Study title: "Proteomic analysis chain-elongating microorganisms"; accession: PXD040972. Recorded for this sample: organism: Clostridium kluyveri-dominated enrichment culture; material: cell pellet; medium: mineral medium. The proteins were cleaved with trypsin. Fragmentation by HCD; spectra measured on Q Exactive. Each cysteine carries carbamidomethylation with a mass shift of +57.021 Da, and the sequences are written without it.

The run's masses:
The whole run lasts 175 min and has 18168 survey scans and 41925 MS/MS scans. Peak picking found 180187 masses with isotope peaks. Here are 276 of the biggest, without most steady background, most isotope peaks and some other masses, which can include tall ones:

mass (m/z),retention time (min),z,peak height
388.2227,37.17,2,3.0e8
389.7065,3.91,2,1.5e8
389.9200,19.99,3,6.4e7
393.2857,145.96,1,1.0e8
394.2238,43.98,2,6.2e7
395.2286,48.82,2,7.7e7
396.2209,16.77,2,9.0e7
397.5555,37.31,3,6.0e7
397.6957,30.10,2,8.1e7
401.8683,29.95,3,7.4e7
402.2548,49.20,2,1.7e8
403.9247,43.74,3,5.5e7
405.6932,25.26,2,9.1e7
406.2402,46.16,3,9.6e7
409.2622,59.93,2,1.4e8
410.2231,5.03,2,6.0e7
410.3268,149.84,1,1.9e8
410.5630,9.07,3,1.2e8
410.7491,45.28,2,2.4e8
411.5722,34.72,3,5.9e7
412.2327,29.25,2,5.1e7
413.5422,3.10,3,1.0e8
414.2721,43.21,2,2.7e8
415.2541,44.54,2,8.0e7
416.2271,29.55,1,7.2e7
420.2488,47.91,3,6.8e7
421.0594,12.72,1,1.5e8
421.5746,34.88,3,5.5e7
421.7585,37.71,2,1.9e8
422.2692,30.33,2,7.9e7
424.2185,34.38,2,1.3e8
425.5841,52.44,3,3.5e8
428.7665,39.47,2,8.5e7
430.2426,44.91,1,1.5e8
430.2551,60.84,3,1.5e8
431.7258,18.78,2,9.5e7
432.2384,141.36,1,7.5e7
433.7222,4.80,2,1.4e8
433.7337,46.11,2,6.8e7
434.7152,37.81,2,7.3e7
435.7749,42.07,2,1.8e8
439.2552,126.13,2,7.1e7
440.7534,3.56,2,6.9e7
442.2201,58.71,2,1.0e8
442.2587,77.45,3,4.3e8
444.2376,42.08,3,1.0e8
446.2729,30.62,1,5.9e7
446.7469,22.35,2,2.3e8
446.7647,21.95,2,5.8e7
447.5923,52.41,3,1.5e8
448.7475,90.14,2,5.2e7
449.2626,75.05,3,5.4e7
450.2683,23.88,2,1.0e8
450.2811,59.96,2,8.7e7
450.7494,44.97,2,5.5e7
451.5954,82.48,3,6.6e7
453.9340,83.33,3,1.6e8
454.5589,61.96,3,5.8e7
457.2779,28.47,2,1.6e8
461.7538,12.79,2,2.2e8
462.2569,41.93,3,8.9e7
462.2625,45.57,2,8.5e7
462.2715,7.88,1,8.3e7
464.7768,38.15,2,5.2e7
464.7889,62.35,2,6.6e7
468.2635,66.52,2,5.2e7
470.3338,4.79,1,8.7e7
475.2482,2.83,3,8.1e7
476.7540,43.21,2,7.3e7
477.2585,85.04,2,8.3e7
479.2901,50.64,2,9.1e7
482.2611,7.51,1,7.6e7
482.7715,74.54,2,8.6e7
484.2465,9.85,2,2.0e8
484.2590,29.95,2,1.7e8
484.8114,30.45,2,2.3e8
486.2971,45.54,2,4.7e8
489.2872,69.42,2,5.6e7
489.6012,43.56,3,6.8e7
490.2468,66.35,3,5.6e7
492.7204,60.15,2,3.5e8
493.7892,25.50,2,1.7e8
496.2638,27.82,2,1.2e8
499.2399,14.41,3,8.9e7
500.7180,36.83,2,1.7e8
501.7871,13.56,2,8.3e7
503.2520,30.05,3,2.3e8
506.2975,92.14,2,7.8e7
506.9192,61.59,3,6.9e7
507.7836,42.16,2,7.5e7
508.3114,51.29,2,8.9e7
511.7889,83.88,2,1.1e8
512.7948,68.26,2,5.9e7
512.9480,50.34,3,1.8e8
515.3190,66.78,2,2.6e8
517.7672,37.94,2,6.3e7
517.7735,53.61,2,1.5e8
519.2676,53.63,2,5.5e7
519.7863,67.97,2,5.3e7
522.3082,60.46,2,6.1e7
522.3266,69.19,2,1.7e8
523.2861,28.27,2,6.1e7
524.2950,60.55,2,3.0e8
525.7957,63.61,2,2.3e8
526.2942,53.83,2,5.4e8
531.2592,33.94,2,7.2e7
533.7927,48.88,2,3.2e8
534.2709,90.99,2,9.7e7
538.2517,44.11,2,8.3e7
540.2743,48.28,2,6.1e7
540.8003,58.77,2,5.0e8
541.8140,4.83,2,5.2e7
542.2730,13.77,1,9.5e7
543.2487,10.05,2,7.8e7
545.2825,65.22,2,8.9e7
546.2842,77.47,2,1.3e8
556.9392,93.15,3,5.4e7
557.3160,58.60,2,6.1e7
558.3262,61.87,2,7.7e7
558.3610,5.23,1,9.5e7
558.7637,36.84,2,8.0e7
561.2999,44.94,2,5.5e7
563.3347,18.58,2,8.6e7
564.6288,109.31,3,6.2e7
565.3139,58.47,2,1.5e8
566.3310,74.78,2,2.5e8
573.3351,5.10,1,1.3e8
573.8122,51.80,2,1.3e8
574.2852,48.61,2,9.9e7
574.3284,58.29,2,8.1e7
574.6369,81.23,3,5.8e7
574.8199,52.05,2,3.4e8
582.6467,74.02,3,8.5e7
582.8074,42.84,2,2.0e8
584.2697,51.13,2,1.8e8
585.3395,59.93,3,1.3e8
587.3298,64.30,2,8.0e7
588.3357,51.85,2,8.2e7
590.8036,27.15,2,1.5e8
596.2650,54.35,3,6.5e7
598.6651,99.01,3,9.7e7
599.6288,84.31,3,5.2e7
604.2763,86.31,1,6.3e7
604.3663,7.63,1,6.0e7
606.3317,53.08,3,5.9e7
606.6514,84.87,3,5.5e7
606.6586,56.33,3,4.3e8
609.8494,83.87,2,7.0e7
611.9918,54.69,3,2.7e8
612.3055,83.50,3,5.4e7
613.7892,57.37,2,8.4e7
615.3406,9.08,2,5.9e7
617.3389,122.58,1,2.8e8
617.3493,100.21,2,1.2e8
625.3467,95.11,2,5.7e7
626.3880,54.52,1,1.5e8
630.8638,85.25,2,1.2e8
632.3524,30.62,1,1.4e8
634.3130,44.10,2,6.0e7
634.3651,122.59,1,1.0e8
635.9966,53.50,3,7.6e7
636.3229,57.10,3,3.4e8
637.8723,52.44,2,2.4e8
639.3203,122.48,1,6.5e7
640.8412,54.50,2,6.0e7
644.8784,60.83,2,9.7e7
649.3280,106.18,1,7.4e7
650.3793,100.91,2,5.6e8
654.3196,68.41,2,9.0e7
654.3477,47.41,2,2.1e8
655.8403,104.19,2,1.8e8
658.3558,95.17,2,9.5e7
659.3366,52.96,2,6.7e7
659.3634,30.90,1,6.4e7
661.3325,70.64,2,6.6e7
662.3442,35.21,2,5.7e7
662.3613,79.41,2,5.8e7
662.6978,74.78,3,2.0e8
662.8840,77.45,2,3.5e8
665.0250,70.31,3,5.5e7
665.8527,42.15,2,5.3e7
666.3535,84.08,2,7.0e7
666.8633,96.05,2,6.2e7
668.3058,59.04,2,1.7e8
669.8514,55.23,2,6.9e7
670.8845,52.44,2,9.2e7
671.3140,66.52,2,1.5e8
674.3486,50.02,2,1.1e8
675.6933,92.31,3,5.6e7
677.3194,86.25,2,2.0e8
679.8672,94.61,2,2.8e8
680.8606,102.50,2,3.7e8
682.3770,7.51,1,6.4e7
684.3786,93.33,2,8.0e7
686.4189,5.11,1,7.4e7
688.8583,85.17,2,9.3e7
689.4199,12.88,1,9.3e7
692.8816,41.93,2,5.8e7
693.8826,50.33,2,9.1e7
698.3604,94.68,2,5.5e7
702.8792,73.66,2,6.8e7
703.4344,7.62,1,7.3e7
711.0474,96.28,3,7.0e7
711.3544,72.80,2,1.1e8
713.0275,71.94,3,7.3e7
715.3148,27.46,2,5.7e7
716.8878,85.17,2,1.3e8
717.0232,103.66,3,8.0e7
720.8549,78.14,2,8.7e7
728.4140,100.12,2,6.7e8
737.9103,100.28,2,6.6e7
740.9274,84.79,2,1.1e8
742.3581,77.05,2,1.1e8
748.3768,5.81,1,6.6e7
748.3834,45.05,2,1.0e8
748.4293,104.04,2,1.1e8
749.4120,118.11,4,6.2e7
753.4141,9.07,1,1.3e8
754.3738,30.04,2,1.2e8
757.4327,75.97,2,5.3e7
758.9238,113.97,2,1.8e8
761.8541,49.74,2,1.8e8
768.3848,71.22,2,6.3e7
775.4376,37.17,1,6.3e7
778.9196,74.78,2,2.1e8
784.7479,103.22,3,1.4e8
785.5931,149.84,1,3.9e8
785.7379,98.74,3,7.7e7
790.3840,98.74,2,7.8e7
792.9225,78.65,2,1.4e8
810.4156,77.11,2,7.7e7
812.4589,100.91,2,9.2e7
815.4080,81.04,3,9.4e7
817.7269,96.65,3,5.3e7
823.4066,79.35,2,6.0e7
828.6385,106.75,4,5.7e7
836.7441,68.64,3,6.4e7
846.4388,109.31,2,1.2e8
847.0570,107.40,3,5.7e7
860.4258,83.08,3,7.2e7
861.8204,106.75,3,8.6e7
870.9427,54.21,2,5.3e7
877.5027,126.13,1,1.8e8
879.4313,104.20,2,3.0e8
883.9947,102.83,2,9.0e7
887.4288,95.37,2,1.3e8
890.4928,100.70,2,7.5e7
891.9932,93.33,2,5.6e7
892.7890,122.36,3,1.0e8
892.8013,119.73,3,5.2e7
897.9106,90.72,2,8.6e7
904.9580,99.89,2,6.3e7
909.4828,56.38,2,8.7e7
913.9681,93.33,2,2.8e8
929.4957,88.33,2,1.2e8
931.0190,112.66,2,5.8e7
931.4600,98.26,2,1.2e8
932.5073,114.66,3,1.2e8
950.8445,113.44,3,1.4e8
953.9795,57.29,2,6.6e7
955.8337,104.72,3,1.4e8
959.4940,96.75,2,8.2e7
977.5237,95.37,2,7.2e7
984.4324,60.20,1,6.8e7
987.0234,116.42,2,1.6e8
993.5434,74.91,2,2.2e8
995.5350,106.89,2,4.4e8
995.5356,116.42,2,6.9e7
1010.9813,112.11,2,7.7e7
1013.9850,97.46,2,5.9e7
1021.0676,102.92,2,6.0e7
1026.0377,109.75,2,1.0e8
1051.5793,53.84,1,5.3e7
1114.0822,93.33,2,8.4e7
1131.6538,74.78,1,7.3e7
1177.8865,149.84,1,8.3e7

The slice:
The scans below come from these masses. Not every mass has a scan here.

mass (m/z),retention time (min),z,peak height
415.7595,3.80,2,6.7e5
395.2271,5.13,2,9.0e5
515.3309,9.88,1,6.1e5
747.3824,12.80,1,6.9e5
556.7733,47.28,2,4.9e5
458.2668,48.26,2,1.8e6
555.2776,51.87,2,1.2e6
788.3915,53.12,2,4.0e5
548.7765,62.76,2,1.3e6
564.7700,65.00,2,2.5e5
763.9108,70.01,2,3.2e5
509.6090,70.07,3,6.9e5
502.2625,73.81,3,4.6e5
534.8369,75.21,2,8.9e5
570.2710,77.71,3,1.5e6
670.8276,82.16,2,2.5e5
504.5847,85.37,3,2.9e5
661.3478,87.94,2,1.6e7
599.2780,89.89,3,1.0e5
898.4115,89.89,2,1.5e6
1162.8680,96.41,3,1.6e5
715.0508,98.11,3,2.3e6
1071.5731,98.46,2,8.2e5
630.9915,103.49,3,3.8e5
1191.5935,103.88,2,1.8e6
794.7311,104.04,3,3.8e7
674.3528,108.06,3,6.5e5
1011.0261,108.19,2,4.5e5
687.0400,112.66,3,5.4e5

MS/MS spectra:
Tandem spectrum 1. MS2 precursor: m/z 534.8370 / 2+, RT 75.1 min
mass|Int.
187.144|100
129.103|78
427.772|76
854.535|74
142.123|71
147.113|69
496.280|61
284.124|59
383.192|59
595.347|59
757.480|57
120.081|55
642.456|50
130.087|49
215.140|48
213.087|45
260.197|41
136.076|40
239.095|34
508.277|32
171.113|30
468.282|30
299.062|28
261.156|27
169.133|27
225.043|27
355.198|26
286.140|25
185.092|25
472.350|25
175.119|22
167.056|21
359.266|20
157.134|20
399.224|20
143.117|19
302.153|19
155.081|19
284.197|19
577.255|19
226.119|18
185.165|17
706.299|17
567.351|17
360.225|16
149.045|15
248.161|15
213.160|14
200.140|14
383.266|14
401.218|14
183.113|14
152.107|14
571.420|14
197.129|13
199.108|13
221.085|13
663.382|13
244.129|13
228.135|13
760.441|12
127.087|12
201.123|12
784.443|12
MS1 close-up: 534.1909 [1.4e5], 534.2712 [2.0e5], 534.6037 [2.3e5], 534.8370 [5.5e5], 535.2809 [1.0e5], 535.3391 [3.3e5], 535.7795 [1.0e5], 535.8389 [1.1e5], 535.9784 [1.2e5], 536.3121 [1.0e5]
Sequence: ITPDAVLVIK (very strong)
Annotated peaks: 129.103 (y1-18) | 130.087 (y1-17) | 147.113 (y1) | 187.144 (a2) | 197.129 (b2-18) | 215.140 (b2) | 260.197 (y2) | 284.124 (int(PDA)) | 284.197 (a3) | 286.140 (int(DAV)) | 359.266 (y3) | 383.192 (int(PDAV)) | 383.266 (int(AVLV)) | 399.224 (int(DAVL)) | 427.772 (y8^2+) | 472.350 (y4) | 496.280 (int(PDAVL)) | 571.420 (y5) | 595.347 (int(PDAVLV)) | 642.456 (y6) | 757.480 (y7) | 854.535 (y8)

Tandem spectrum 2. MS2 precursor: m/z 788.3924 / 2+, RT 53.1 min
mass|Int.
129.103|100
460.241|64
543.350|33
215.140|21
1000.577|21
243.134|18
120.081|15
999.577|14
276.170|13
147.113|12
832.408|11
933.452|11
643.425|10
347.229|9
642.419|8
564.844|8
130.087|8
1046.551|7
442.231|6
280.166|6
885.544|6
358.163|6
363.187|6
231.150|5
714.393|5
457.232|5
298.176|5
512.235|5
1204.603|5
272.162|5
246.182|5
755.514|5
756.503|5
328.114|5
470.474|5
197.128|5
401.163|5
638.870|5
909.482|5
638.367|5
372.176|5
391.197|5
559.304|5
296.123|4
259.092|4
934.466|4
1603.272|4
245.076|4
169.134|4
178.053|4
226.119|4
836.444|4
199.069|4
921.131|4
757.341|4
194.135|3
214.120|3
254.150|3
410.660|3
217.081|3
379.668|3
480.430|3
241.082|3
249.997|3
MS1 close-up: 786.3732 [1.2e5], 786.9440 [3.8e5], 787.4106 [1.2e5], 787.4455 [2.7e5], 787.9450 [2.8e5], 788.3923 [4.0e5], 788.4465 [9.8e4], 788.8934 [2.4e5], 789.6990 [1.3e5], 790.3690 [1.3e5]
Sequence: IEESALTGESVPSEK (very strong)
Annotated peaks: 129.103 (y1-18) | 130.087 (y1-17) | 147.113 (y1) | 215.140 (a2) | 243.134 (b2) | 254.150 (int(SAL-18)) | 272.162 (int(SAL)) | 363.187 (y3) | 372.176 (b3) | 442.231 (y4-18) | 460.241 (y4) | 512.235 (b5-18) | 559.304 (y5) | 832.408 (y8) | 933.452 (y9) | 1204.603 (y12)

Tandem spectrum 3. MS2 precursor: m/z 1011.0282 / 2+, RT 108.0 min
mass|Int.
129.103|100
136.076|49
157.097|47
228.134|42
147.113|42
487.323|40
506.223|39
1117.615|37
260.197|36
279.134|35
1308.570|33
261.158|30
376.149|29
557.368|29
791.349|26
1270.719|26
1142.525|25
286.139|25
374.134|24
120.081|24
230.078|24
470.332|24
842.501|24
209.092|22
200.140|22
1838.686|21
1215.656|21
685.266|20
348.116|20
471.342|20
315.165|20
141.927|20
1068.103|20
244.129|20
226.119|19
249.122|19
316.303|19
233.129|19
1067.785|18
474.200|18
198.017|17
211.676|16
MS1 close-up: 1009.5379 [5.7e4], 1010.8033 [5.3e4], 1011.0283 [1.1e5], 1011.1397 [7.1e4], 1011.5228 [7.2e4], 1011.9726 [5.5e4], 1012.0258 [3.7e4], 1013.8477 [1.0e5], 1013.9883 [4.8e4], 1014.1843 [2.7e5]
Sequence: GVEFDKDLDSSDLINIIK (strong)
Annotated peaks: 120.081 (imm. F) | 129.103 (a2) | 147.113 (y1) | 157.097 (b2) | 260.197 (y2) | 286.139 (b3) | 487.323 (y4) | 506.223 (int(FDKD)) | 791.349 (b7) | 1117.615 (y10) | 1308.570 (b12)

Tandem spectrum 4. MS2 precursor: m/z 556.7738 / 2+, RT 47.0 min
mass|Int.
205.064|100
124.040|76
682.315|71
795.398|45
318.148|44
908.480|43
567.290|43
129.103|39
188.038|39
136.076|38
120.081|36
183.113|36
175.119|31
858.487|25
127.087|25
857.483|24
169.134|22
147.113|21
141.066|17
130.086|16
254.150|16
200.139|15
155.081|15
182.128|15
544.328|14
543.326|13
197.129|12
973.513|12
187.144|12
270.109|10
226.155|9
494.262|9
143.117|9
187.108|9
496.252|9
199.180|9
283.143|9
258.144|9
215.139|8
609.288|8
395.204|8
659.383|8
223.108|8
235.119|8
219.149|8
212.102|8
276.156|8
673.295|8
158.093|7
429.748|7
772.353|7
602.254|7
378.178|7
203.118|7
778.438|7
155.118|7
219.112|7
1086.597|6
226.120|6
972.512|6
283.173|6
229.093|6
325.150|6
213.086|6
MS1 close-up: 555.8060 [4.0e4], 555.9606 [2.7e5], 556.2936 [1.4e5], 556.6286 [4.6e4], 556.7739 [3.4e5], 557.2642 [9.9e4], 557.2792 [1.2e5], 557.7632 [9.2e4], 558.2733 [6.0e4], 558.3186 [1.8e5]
Sequence: GM[Oxidation]LIDATYGR (very strong)
Annotated peaks: 136.076 (imm. Y) | 141.066 (b2-64) | 158.093 (y1-17) | 175.119 (y1) | 205.064 (b2) | 254.150 (b3-64) | 318.148 (b3) | 378.178 (y3-17) | 395.204 (y3) | 496.252 (y4) | 567.290 (y5) | 682.315 (y6) | 795.398 (y7) | 908.480 (y8)

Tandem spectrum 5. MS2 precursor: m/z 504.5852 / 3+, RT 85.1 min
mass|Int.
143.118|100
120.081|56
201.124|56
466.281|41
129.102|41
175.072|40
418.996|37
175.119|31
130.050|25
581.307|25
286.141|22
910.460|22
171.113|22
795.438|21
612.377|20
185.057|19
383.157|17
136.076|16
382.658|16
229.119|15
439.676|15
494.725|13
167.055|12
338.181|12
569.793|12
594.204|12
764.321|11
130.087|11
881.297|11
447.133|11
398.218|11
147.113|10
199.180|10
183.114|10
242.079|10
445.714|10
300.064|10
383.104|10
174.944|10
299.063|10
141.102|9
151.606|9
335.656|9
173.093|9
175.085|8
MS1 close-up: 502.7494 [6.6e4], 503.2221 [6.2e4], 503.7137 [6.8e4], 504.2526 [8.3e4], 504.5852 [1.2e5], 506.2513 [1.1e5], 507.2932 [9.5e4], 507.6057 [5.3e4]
Sequence: DSGLDLDTLDKYR via the M+1 peak (very strong)
Annotated peaks: 136.076 (imm. Y) | 175.072 (a2) | 175.119 (y1) | 185.057 (b2-18) | 242.079 (b3-18) | 286.141 (int(GLD)) | 338.181 (y2) | 398.218 (y6^2+) | 466.281 (y3) | 569.793 (y9^2+) | 581.307 (y4) | 795.438 (y6) | 910.460 (y7)

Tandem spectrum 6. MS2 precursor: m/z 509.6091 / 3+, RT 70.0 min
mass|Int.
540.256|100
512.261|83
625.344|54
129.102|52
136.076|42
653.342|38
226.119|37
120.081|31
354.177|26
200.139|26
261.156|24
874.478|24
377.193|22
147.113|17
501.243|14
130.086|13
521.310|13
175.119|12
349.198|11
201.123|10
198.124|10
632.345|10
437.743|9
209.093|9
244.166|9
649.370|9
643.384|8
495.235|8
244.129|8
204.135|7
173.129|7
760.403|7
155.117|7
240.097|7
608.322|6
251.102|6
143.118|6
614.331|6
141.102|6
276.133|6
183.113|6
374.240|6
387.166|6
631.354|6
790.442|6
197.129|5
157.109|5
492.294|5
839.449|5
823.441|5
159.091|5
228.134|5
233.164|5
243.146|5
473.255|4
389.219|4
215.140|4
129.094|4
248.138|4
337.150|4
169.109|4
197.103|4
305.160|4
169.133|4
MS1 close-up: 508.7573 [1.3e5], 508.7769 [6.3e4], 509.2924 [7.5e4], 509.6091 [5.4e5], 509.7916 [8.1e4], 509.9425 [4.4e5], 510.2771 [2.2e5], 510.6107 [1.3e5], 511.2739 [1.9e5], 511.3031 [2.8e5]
Sequence: RGYYIPQQFINK (very strong)
Annotated peaks: 120.081 (imm. F) | 129.102 (y1-18) | 130.086 (y1-17) | 136.076 (imm. Y) | 147.113 (y1) | 197.103 (b2-17) | 198.124 (int(PQ-28)) | 200.139 (int(IN-28)) | 226.119 (int(PQ)) | 228.134 (int(IN)) | 243.146 (y2-18) | 244.129 (y2-17) | 248.138 (int(QF-28)) | 261.156 (y2) | 276.133 (int(QF)) | 349.198 (a3) | 354.177 (int(PQQ)) | 374.240 (y3) | 377.193 (b3) | 389.219 (y6^2+) | 437.743 (y7^2+) | 501.243 (int(PQQF)) | 512.261 (a4) | 521.310 (y4) | 540.256 (b4) | 614.331 (int(PQQFI)) | 625.344 (a5) | 632.345 (y5-17) | 649.370 (y5) | 653.342 (b5) | 760.403 (y6-17) | 874.478 (y7)

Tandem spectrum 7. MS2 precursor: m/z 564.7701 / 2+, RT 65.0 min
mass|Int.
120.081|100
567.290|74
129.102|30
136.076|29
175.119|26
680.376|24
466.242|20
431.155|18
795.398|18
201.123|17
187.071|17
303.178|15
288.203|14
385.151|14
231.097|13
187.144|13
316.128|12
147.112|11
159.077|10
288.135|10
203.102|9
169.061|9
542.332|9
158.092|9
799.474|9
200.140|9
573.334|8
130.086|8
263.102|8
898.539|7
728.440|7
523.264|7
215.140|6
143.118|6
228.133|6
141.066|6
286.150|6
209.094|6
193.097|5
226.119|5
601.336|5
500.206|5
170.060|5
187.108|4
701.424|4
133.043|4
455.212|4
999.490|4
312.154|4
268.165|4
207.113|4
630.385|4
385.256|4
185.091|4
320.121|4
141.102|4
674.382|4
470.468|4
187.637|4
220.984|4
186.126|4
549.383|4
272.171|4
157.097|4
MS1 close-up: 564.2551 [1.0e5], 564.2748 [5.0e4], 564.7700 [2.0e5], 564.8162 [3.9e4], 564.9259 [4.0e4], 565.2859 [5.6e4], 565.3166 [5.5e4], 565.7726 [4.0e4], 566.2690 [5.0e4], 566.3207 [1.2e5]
Sequence: EGFDITYGAR (very strong)
Annotated peaks: 120.081 (imm. F) | 136.076 (imm. Y) | 158.092 (y1-17) | 159.077 (a2) | 169.061 (b2-18) | 175.119 (y1) | 187.071 (b2) | 187.144 (int(IT-28)) | 215.140 (int(IT)) | 263.102 (int(FD)) | 286.150 (y3-17) | 303.178 (y3) | 316.128 (b3-18) | 431.155 (b4-18) | 466.242 (y4) | 567.290 (y5) | 680.376 (y6) | 795.398 (y7) | 999.490 (y9)

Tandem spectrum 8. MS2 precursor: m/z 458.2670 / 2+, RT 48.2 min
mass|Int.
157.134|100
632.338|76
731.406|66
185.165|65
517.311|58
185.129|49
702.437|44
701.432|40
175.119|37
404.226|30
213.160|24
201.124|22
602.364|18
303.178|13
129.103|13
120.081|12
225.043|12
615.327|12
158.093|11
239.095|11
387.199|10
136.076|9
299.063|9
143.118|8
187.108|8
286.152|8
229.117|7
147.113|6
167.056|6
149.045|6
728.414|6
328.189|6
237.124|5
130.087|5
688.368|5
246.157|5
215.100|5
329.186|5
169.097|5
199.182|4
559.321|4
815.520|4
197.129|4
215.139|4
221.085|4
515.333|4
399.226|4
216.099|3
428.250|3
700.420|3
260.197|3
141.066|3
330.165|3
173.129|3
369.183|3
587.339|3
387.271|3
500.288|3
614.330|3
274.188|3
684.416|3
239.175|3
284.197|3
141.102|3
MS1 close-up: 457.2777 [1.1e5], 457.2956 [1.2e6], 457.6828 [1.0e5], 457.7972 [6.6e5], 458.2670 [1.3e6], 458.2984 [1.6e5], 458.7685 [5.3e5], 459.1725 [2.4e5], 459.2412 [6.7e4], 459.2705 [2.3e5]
Sequence: ALVDITGAR (very strong)
Annotated peaks: 157.134 (a2) | 158.093 (y1-17) | 175.119 (y1) | 185.129 (b2) | 185.165 (int(LV-28)) | 197.129 (int(IT-18)) | 201.124 (int(DI-28)) | 213.160 (int(LV)) | 215.139 (int(IT)) | 229.117 (int(DI)) | 246.157 (y2) | 284.197 (b3) | 286.152 (y3-17) | 303.178 (y3) | 328.189 (int(LVD)) | 330.165 (int(DIT)) | 387.199 (y4-17) | 399.226 (b4) | 404.226 (y4) | 500.288 (y5-17) | 517.311 (y5) | 614.330 (y6-18) | 632.338 (y6) | 731.406 (y7)

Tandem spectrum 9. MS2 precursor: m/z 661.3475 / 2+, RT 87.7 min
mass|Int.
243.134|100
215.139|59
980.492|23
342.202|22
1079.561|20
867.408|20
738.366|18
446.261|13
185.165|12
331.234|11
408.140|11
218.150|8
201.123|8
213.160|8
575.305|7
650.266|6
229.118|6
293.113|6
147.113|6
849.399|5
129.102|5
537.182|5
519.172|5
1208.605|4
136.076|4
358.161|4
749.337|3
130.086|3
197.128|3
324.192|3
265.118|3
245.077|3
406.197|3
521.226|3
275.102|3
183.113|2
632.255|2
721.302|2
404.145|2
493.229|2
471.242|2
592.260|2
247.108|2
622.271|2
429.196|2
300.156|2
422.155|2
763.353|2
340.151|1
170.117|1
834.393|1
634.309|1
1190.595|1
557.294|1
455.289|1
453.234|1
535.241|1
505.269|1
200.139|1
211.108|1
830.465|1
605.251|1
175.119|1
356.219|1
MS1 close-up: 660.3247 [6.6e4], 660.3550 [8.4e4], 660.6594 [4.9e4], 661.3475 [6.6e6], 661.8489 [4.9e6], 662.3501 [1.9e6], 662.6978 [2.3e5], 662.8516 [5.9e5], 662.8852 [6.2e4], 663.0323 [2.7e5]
Sequence: IEVLEYEDLAK (very strong)
Annotated peaks: 129.102 (y1-18) | 130.086 (y1-17) | 136.076 (imm. Y) | 147.113 (y1) | 185.165 (int(VL-28)) | 200.139 (y2-18) | 201.123 (y2-17) | 211.108 (int(EV-18)) | 213.160 (int(VL)) | 215.139 (a2) | 218.150 (y2) | 229.118 (int(EV)) | 243.134 (b2) | 245.077 (int(ED)) | 265.118 (int(EY-28)) | 275.102 (int(EY-18)) | 293.113 (int(EY)) | 300.156 (int(DLA)) | 324.192 (b3-18) | 331.234 (y3) | 340.151 (int(EDL-18)) | 342.202 (b3) | 358.161 (int(EDL)) | 404.145 (int(EYE-18)) | 406.197 (int(LEY)) | 408.140 (int(YED)) | 422.155 (int(EYE)) | 429.196 (int(EDLA)) | 446.261 (y4) | 455.289 (b4) | 471.242 (int(EVLE)) | 505.269 (int(VLEY)) | 521.226 (int(YEDL)) | 535.241 (int(LEYE)) | 537.182 (int(EYED)) | 557.294 (y5-18) | 575.305 (y5) | 738.366 (y6) | 849.399 (y7-18) | 867.408 (y7) | 980.492 (y8) | 1079.561 (y9) | 1190.595 (y10-18) | 1208.605 (y10)

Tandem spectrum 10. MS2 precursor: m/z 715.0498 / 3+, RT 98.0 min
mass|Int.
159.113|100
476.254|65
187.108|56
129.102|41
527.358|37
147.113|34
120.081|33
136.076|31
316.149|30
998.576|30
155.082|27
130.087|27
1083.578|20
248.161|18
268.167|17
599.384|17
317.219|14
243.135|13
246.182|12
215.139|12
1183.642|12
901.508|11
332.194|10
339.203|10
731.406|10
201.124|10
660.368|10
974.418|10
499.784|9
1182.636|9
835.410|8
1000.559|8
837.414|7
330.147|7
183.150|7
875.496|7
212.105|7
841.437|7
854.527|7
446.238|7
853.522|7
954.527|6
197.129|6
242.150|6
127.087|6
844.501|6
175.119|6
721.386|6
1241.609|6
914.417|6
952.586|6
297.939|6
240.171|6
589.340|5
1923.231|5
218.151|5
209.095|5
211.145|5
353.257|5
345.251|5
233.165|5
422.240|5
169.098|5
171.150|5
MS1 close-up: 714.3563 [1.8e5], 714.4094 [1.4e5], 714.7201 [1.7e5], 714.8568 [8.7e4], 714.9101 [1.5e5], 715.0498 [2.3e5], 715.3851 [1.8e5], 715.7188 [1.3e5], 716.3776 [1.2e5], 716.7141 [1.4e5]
Sequence: GSIQTDGSSVVLPGIATLNNAK via the M+1 peak (strong)
Annotated peaks: 129.102 (y1-18) | 130.087 (y1-17) | 147.113 (y1) | 201.124 (y2-17) | 218.151 (y2) | 332.194 (y3) | 446.238 (y4) | 499.784 (y10^2+) | 660.368 (y6) | 731.406 (y7) | 844.501 (y8) | 901.508 (y9) | 914.417 (b10-18) | 998.576 (y10)

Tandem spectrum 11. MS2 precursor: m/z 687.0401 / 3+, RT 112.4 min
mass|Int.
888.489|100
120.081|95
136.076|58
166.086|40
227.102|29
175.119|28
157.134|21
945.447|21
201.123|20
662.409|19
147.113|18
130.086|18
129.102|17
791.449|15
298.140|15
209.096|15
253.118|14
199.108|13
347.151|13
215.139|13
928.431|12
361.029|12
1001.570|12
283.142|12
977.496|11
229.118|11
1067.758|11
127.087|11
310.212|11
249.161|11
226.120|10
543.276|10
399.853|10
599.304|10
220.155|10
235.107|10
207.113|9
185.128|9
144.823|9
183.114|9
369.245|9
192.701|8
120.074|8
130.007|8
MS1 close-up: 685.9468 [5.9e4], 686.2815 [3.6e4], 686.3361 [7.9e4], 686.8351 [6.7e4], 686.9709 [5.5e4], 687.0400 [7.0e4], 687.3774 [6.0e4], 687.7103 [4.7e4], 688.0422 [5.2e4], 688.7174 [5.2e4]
Sequence: LDKGESLDSILPEAFAVVR (strong)
Annotated peaks: 120.081 (imm. F) | 175.119 (y1) | 199.108 (b4-17^2+) | 201.123 (a2) | 227.102 (int(PE)) | 229.118 (b2) | 298.140 (int(PEA)) | 543.276 (b5) | 662.409 (y6) | 791.449 (y7) | 888.489 (y8) | 928.431 (b9-17) | 945.447 (b9) | 1001.570 (y9)

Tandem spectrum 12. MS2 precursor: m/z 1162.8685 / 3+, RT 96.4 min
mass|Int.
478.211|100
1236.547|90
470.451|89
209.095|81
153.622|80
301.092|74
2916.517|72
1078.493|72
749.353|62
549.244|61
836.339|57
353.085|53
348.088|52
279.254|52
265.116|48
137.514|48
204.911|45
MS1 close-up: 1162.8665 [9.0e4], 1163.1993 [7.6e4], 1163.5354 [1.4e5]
Sequence: ILSSTCGPSTVN[Deamidated]GSWSNATNTLSASNQSLAGNCK via the M+1 peak (weak) / ILSSTCGPSTVNGSWSNATN[Deamidated]TLSASNQSLAGNCK via the M+1 peak (very weak) / ILSSTCGPSTVNGSWSN[Deamidated]ATNTLSASNQSLAGNCK via the M+1 peak (very weak)
Annotated peaks for the first candidate: 478.211 (y4) | 549.244 (y5) | 749.353 (y7) | 1078.493 (y10) | 1236.547 (y12)

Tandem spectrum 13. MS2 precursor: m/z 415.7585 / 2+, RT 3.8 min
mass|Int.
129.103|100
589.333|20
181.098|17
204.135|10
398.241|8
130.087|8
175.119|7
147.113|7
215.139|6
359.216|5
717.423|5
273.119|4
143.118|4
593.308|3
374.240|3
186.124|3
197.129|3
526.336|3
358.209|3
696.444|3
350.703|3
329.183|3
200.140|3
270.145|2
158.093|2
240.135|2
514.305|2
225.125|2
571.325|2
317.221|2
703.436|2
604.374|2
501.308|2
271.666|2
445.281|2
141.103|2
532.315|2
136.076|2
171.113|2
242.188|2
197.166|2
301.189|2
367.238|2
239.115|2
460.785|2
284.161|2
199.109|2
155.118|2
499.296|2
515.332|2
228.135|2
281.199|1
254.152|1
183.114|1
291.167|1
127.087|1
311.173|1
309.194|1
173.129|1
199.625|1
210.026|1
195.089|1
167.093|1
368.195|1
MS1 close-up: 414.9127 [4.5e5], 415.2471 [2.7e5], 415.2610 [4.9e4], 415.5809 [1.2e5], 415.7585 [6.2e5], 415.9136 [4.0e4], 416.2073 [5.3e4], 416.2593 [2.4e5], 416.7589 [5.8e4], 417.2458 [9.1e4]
Sequence: IKGSAGIGK (very strong)
Annotated peaks: 129.103 (y1-18) | 130.087 (y1-17) | 147.113 (y1) | 186.124 (y2-18) | 204.135 (y2) | 228.135 (int(GIG)) | 242.188 (b2) | 273.119 (int(GSAG)) | 281.199 (b3-18) | 317.221 (y3) | 329.183 (int(SAGI)) | 350.703 (y8-17^2+) | 359.216 (y8^2+) | 374.240 (y4) | 445.281 (y5) | 514.305 (b6) | 532.315 (y6) | 571.325 (y7-18) | 589.333 (y7) | 717.423 (y8)

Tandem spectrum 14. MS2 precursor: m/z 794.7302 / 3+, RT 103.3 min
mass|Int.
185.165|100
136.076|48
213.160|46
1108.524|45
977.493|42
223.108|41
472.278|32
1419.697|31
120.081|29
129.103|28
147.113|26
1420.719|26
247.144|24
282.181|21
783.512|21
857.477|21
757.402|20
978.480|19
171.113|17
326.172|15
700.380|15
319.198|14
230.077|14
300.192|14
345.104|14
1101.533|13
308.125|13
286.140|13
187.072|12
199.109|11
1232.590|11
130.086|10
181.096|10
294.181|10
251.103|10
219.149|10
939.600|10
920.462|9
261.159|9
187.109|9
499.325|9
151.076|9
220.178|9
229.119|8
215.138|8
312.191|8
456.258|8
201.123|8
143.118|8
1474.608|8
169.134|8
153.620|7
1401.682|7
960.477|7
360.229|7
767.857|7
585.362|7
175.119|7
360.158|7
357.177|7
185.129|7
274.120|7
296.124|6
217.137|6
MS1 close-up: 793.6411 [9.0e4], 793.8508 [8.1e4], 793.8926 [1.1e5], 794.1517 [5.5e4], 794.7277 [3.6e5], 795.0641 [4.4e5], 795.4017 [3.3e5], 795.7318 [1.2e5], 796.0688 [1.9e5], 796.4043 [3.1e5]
Sequence: IVSYGSAGLDPTIMGYGPFHATK (very strong)
Annotated peaks: 120.081 (imm. F) | 129.103 (y1-18) | 130.086 (y1-17) | 136.076 (imm. Y) | 143.118 (int(GL-28)) | 147.113 (y1) | 171.113 (int(GL)) | 181.096 (int(PT-18)) | 185.165 (a2) | 187.109 (int(VS)) | 199.109 (int(PT)) | 201.123 (int(LD-28)) | 213.160 (b2) | 215.138 (int(TI)) | 223.108 (int(SY-28)) | 229.119 (int(LD)) | 251.103 (int(SY)) | 282.181 (b3-18) | 286.140 (int(GLD)) | 294.181 (int(PTI-18)) | 300.192 (b3) | 308.125 (int(SYG)) | 312.191 (int(PTI)) | 319.198 (y3) | 326.172 (int(LDP)) | 357.177 (int(AGLD)) | 456.258 (y4) | 700.380 (y6) | 757.402 (y7) | 920.462 (y8) | 960.477 (y19^2+) | 977.493 (y9) | 1108.524 (y10) | 1401.682 (y13-18) | 1419.697 (y13)

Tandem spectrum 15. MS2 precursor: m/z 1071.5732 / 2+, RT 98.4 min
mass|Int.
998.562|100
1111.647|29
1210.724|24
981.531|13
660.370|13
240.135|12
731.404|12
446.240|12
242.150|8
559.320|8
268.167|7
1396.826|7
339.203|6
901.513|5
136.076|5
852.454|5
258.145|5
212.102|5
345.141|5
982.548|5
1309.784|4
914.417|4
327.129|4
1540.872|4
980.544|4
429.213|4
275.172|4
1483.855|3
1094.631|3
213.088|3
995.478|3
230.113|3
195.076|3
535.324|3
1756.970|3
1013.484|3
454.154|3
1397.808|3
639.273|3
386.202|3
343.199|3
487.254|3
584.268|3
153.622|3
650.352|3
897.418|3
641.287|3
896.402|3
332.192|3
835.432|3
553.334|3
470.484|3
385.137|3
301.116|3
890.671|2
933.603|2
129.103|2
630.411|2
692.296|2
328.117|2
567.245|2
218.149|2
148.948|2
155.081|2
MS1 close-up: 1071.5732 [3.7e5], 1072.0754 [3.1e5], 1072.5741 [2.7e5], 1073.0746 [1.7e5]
Sequence: GSIQTDGSSVVLPGIATLNNAK (very strong)
Annotated peaks: 129.103 (y1-18) | 155.081 (int(PG)) | 212.102 (int(QT-18)) | 218.149 (y2) | 230.113 (int(QT)) | 240.135 (b3-18) | 242.150 (int(IQ)) | 258.145 (b3) | 268.167 (int(LPG)) | 327.129 (int(QTD-18)) | 332.192 (y3) | 339.203 (int(PGIA)) | 343.199 (int(IQT)) | 345.141 (int(QTD)) | 386.202 (b4) | 429.213 (y4-17) | 446.240 (y4) | 487.254 (b5) | 553.334 (int(PGIATL)) | 559.320 (y5) | 584.268 (b6-18) | 641.287 (b7-18) | 660.370 (y6) | 731.404 (y7) | 901.513 (y9) | 914.417 (b10-18) | 980.544 (y10-18) | 981.531 (y10-17) | 998.562 (y10) | 1013.484 (b11-18) | 1094.631 (y11-17) | 1111.647 (y11) | 1210.724 (y12) | 1309.784 (y13) | 1396.826 (y14) | 1483.855 (y15) | 1540.872 (y16) | 1756.970 (y18)

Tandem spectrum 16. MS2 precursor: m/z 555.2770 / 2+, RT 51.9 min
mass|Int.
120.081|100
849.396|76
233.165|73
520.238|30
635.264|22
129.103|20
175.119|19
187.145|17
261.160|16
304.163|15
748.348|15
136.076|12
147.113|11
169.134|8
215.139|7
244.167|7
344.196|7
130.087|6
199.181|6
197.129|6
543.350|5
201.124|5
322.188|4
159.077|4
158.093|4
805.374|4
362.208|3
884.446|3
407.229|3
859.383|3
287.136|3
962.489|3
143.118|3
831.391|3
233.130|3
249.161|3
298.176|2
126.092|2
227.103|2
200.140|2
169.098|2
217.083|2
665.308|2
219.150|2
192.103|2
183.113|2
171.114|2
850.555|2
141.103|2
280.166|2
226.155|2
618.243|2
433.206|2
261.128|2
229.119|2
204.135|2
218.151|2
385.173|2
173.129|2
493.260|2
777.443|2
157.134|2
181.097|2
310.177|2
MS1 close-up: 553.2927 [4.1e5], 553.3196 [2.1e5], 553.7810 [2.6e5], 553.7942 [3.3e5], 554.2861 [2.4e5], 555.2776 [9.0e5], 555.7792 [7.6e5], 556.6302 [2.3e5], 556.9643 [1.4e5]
Sequence: FITLDSEER (very strong)
Annotated peaks: 120.081 (imm. F) | 158.093 (y1-17) | 175.119 (y1) | 187.145 (int(IT-28)) | 197.129 (int(IT-18)) | 201.124 (int(LD-28)) | 215.139 (int(IT)) | 217.083 (int(SE)) | 229.119 (int(LD)) | 233.165 (a2) | 261.160 (b2) | 287.136 (y2-17) | 304.163 (y2) | 344.196 (b3-18) | 362.208 (b3) | 433.206 (y3) | 520.238 (y4) | 618.243 (y5-17) | 635.264 (y5) | 748.348 (y6) | 831.391 (y7-18) | 849.396 (y7) | 962.489 (y8)

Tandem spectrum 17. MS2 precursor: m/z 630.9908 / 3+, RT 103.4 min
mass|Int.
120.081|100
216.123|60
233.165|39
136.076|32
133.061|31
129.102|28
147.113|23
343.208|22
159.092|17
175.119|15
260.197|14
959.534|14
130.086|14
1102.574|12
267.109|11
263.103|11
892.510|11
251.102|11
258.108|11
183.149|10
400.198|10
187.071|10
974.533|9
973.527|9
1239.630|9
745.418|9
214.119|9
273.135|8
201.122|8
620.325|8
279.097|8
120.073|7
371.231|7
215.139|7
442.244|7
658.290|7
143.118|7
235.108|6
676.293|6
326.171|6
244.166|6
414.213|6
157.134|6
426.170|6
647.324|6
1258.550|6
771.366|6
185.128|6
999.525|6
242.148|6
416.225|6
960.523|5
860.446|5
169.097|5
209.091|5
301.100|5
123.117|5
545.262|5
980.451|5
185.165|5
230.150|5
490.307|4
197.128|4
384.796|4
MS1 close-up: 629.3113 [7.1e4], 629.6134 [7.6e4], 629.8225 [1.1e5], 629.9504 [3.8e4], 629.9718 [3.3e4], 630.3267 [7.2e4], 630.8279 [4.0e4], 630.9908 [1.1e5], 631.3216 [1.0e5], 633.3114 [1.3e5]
Sequence: IFDYLHELDNNSGIIK (strong)
Annotated peaks: 120.081 (imm. F) | 129.102 (y1-18) | 130.086 (y1-17) | 136.076 (imm. Y) | 147.113 (y1) | 233.165 (a2) | 260.197 (y2) | 371.231 (int(SGII)) | 414.213 (int(YLH)) | 620.325 (y11^2+) | 745.418 (y7) | 860.446 (y8) | 973.527 (y9) | 974.533 (y9 M+1) | 1102.574 (y10) | 1239.630 (y11)

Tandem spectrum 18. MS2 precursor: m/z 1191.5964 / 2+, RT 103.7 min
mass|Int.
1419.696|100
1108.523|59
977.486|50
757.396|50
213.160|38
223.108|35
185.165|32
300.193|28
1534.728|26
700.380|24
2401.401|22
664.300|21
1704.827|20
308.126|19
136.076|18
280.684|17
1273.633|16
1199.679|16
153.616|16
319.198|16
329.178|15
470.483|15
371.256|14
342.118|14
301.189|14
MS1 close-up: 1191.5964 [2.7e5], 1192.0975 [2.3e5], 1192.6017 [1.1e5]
The same neutral mass as scan 14, at another charge and at about the same time. Shared peaks include scan 14's b2, b3, y3, y6, y7, y9, y10 and y13.
Sequence: IVSYGSAGLDPTIMGYGPFHATK (strong)
Annotated peaks: 136.076 (imm. Y) | 185.165 (a2) | 213.160 (b2) | 300.193 (b3) | 301.189 (y3-18) | 308.126 (int(SYG)) | 319.198 (y3) | 700.380 (y6) | 757.396 (y7) | 977.486 (y9) | 1108.523 (y10) | 1419.696 (y13) | 1534.728 (y14) | 1704.827 (y16)

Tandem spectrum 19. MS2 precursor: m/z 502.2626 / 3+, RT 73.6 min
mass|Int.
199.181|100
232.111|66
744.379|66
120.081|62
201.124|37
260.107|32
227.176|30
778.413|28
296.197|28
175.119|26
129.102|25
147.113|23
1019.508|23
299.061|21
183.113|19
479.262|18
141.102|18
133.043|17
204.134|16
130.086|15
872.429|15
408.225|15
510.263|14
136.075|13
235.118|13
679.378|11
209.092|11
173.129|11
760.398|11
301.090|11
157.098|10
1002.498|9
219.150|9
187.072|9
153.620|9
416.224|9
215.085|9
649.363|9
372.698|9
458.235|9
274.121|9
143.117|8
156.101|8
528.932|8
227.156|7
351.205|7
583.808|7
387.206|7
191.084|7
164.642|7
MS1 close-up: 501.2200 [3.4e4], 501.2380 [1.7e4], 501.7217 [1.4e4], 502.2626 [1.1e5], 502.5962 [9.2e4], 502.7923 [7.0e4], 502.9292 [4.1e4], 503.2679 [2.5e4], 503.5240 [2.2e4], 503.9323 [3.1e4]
Sequence: IICVFQPHTFSR (very strong)
Annotated peaks: 120.081 (imm. F) | 133.043 (imm. C(cam)) | 175.119 (y1) | 199.181 (a2) | 227.176 (b2) | 372.698 (y6^2+) | 387.206 (b3) | 510.263 (y4) | 744.379 (y6) | 872.429 (y7) | 1002.498 (y8-17) | 1019.508 (y8)

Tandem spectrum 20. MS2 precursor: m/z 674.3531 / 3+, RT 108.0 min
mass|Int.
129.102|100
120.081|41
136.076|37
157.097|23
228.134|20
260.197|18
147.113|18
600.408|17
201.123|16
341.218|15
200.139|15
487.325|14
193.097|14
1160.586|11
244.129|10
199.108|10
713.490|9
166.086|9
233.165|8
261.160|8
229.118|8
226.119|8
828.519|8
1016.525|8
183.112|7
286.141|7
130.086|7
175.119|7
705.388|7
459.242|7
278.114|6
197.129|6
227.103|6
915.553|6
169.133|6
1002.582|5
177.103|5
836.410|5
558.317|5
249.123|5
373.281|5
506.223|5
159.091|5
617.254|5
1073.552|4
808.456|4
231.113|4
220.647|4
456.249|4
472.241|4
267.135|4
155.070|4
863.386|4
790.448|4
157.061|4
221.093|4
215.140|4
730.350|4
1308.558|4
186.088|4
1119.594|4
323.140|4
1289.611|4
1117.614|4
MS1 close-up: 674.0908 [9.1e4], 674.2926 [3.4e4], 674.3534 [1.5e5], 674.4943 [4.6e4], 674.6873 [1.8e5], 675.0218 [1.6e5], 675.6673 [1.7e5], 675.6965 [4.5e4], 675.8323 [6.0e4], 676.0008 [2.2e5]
The same neutral mass as scan 3, in a different charge state and at about the same time. Recurring here: that scan's b2, b3, b12, y1, y2, y4 and y10.
Sequence: GVEFDKDLDSSDLINIIK (very strong)
Annotated peaks: 120.081 (imm. F) | 129.102 (a2) | 130.086 (y1-17) | 147.113 (y1) | 157.097 (b2) | 200.139 (int(IN-28)) | 201.123 (int(VE-28)) | 228.134 (int(IN)) | 229.118 (int(VE)) | 244.129 (int(DK)) | 260.197 (y2) | 286.141 (b3) | 341.218 (int(LIN)) | 373.281 (y3) | 456.249 (int(DLIN)) | 472.241 (int(DKDL)) | 487.325 (y4) | 506.223 (int(FDKD)) | 600.408 (y5) | 713.490 (y6) | 828.519 (y7) | 915.553 (y8) | 1002.582 (y9) | 1117.614 (y10) | 1308.558 (b12)

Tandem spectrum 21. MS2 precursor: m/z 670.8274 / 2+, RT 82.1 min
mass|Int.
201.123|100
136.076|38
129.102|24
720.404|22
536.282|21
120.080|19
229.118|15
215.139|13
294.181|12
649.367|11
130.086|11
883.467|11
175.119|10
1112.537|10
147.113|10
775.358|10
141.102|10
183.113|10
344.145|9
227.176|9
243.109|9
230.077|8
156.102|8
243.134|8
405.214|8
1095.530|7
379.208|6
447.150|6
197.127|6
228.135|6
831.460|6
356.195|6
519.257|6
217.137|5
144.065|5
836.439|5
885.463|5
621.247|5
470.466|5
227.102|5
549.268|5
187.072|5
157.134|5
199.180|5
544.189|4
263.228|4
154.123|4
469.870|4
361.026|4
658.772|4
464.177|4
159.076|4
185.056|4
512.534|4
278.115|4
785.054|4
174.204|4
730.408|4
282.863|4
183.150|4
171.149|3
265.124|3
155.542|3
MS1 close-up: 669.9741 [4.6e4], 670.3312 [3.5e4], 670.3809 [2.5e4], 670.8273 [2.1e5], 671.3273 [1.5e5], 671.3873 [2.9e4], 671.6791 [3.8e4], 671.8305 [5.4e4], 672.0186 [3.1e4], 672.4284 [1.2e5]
Sequence: DIDNYAINQFK (very strong)
Annotated peaks: 120.080 (imm. F) | 129.102 (y1-18) | 130.086 (y1-17) | 136.076 (imm. Y) | 147.113 (y1) | 201.123 (a2) | 228.135 (int(IN)) | 229.118 (b2) | 230.077 (int(DN)) | 243.109 (int(NQ)) | 278.115 (int(NY)) | 294.181 (y2) | 344.145 (b3) | 356.195 (int(INQ)) | 405.214 (y3-17) | 464.177 (int(DNYA)) | 519.257 (y4-17) | 536.282 (y4) | 621.247 (b5) | 649.367 (y5) | 720.404 (y6) | 883.467 (y7) | 1112.537 (y9)

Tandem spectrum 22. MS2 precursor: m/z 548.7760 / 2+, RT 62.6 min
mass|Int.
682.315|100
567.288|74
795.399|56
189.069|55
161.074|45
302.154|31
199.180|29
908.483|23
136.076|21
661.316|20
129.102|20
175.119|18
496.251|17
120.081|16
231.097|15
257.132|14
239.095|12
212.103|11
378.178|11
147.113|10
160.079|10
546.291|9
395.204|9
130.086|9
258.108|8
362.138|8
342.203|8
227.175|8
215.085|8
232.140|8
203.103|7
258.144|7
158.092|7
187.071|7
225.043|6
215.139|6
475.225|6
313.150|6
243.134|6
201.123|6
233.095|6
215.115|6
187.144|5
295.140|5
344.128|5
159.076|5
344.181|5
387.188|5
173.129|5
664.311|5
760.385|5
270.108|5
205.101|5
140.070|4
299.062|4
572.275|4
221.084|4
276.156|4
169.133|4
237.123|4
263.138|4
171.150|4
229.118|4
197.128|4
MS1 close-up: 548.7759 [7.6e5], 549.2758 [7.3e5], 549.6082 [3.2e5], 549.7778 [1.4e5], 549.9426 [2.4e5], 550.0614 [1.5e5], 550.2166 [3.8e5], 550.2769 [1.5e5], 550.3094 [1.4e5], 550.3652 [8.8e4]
Relative to scan 4, the neutral mass is about 16.00 Da lighter. Shared peaks include scan 4's y1, y3, y4, y5, y6, y7 and y8. Moved by the same mass: scan 4's b2 to 189.069, b3 to 302.154.
Sequence: GMLIDATYGR (very strong)
Annotated peaks: 136.076 (imm. Y) | 158.092 (y1-17) | 159.076 (int(DA-28)) | 161.074 (a2) | 175.119 (y1) | 187.071 (int(DA)) | 189.069 (b2) | 199.180 (int(LI-28)) | 201.123 (int(ID-28)) | 215.115 (y2-17) | 227.175 (int(LI)) | 229.118 (int(ID)) | 232.140 (y2) | 302.154 (b3) | 342.203 (int(LID)) | 378.178 (y3-17) | 395.204 (y3) | 496.251 (y4) | 567.288 (y5) | 664.311 (y6-18) | 682.315 (y6) | 795.399 (y7) | 908.483 (y8)

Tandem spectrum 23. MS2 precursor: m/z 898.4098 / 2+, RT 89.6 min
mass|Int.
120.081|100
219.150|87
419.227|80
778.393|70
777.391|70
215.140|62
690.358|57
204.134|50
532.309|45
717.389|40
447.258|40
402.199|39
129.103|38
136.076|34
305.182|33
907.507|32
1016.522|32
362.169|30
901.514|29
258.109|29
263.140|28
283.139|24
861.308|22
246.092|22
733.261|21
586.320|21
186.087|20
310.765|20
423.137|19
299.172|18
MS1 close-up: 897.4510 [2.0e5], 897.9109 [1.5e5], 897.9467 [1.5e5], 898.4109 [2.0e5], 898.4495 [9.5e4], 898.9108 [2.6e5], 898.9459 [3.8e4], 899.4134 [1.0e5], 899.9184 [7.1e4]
Sequence: VFDCEEDALNAINTGK (very strong)
Annotated peaks: 120.081 (imm. F) | 129.103 (y1-18) | 186.087 (int(NA)) | 204.134 (y2) | 219.150 (a2) | 299.172 (int(ALN)) | 305.182 (y3) | 362.169 (b3) | 402.199 (y4-17) | 419.227 (y4) | 532.309 (y5) | 586.320 (y6-17) | 717.389 (y7) | 901.514 (y9) | 1016.522 (y10)

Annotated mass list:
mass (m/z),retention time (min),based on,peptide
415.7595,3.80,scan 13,IKGSAGIGK
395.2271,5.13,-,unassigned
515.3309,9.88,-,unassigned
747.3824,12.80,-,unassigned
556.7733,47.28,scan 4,GM[Oxidation]LIDATYGR
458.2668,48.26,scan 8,ALVDITGAR
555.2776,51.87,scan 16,FITLDSEER
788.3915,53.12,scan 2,IEESALTGESVPSEK
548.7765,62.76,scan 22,GMLIDATYGR
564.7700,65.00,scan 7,EGFDITYGAR
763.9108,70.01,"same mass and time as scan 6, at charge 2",RGYYIPQQFINK
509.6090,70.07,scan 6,RGYYIPQQFINK
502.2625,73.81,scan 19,IICVFQPHTFSR
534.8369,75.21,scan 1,ITPDAVLVIK
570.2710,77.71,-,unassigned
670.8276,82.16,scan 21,DIDNYAINQFK
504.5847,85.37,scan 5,DSGLDLDTLDKYR via the M+1 peak
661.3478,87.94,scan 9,IEVLEYEDLAK
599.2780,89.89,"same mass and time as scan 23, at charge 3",VFDCEEDALNAINTGK
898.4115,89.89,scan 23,VFDCEEDALNAINTGK
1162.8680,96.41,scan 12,ILSSTCGPSTVN[Deamidated]GSWSNATNTLSASNQSLAGNCK via the M+1 peak (only a guess)
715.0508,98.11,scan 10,GSIQTDGSSVVLPGIATLNNAK via the M+1 peak
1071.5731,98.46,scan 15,GSIQTDGSSVVLPGIATLNNAK
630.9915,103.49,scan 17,IFDYLHELDNNSGIIK
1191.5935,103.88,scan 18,IVSYGSAGLDPTIMGYGPFHATK
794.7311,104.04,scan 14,IVSYGSAGLDPTIMGYGPFHATK
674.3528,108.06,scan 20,GVEFDKDLDSSDLINIIK
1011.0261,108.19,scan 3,GVEFDKDLDSSDLINIIK
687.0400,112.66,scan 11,LDKGESLDSILPEAFAVVR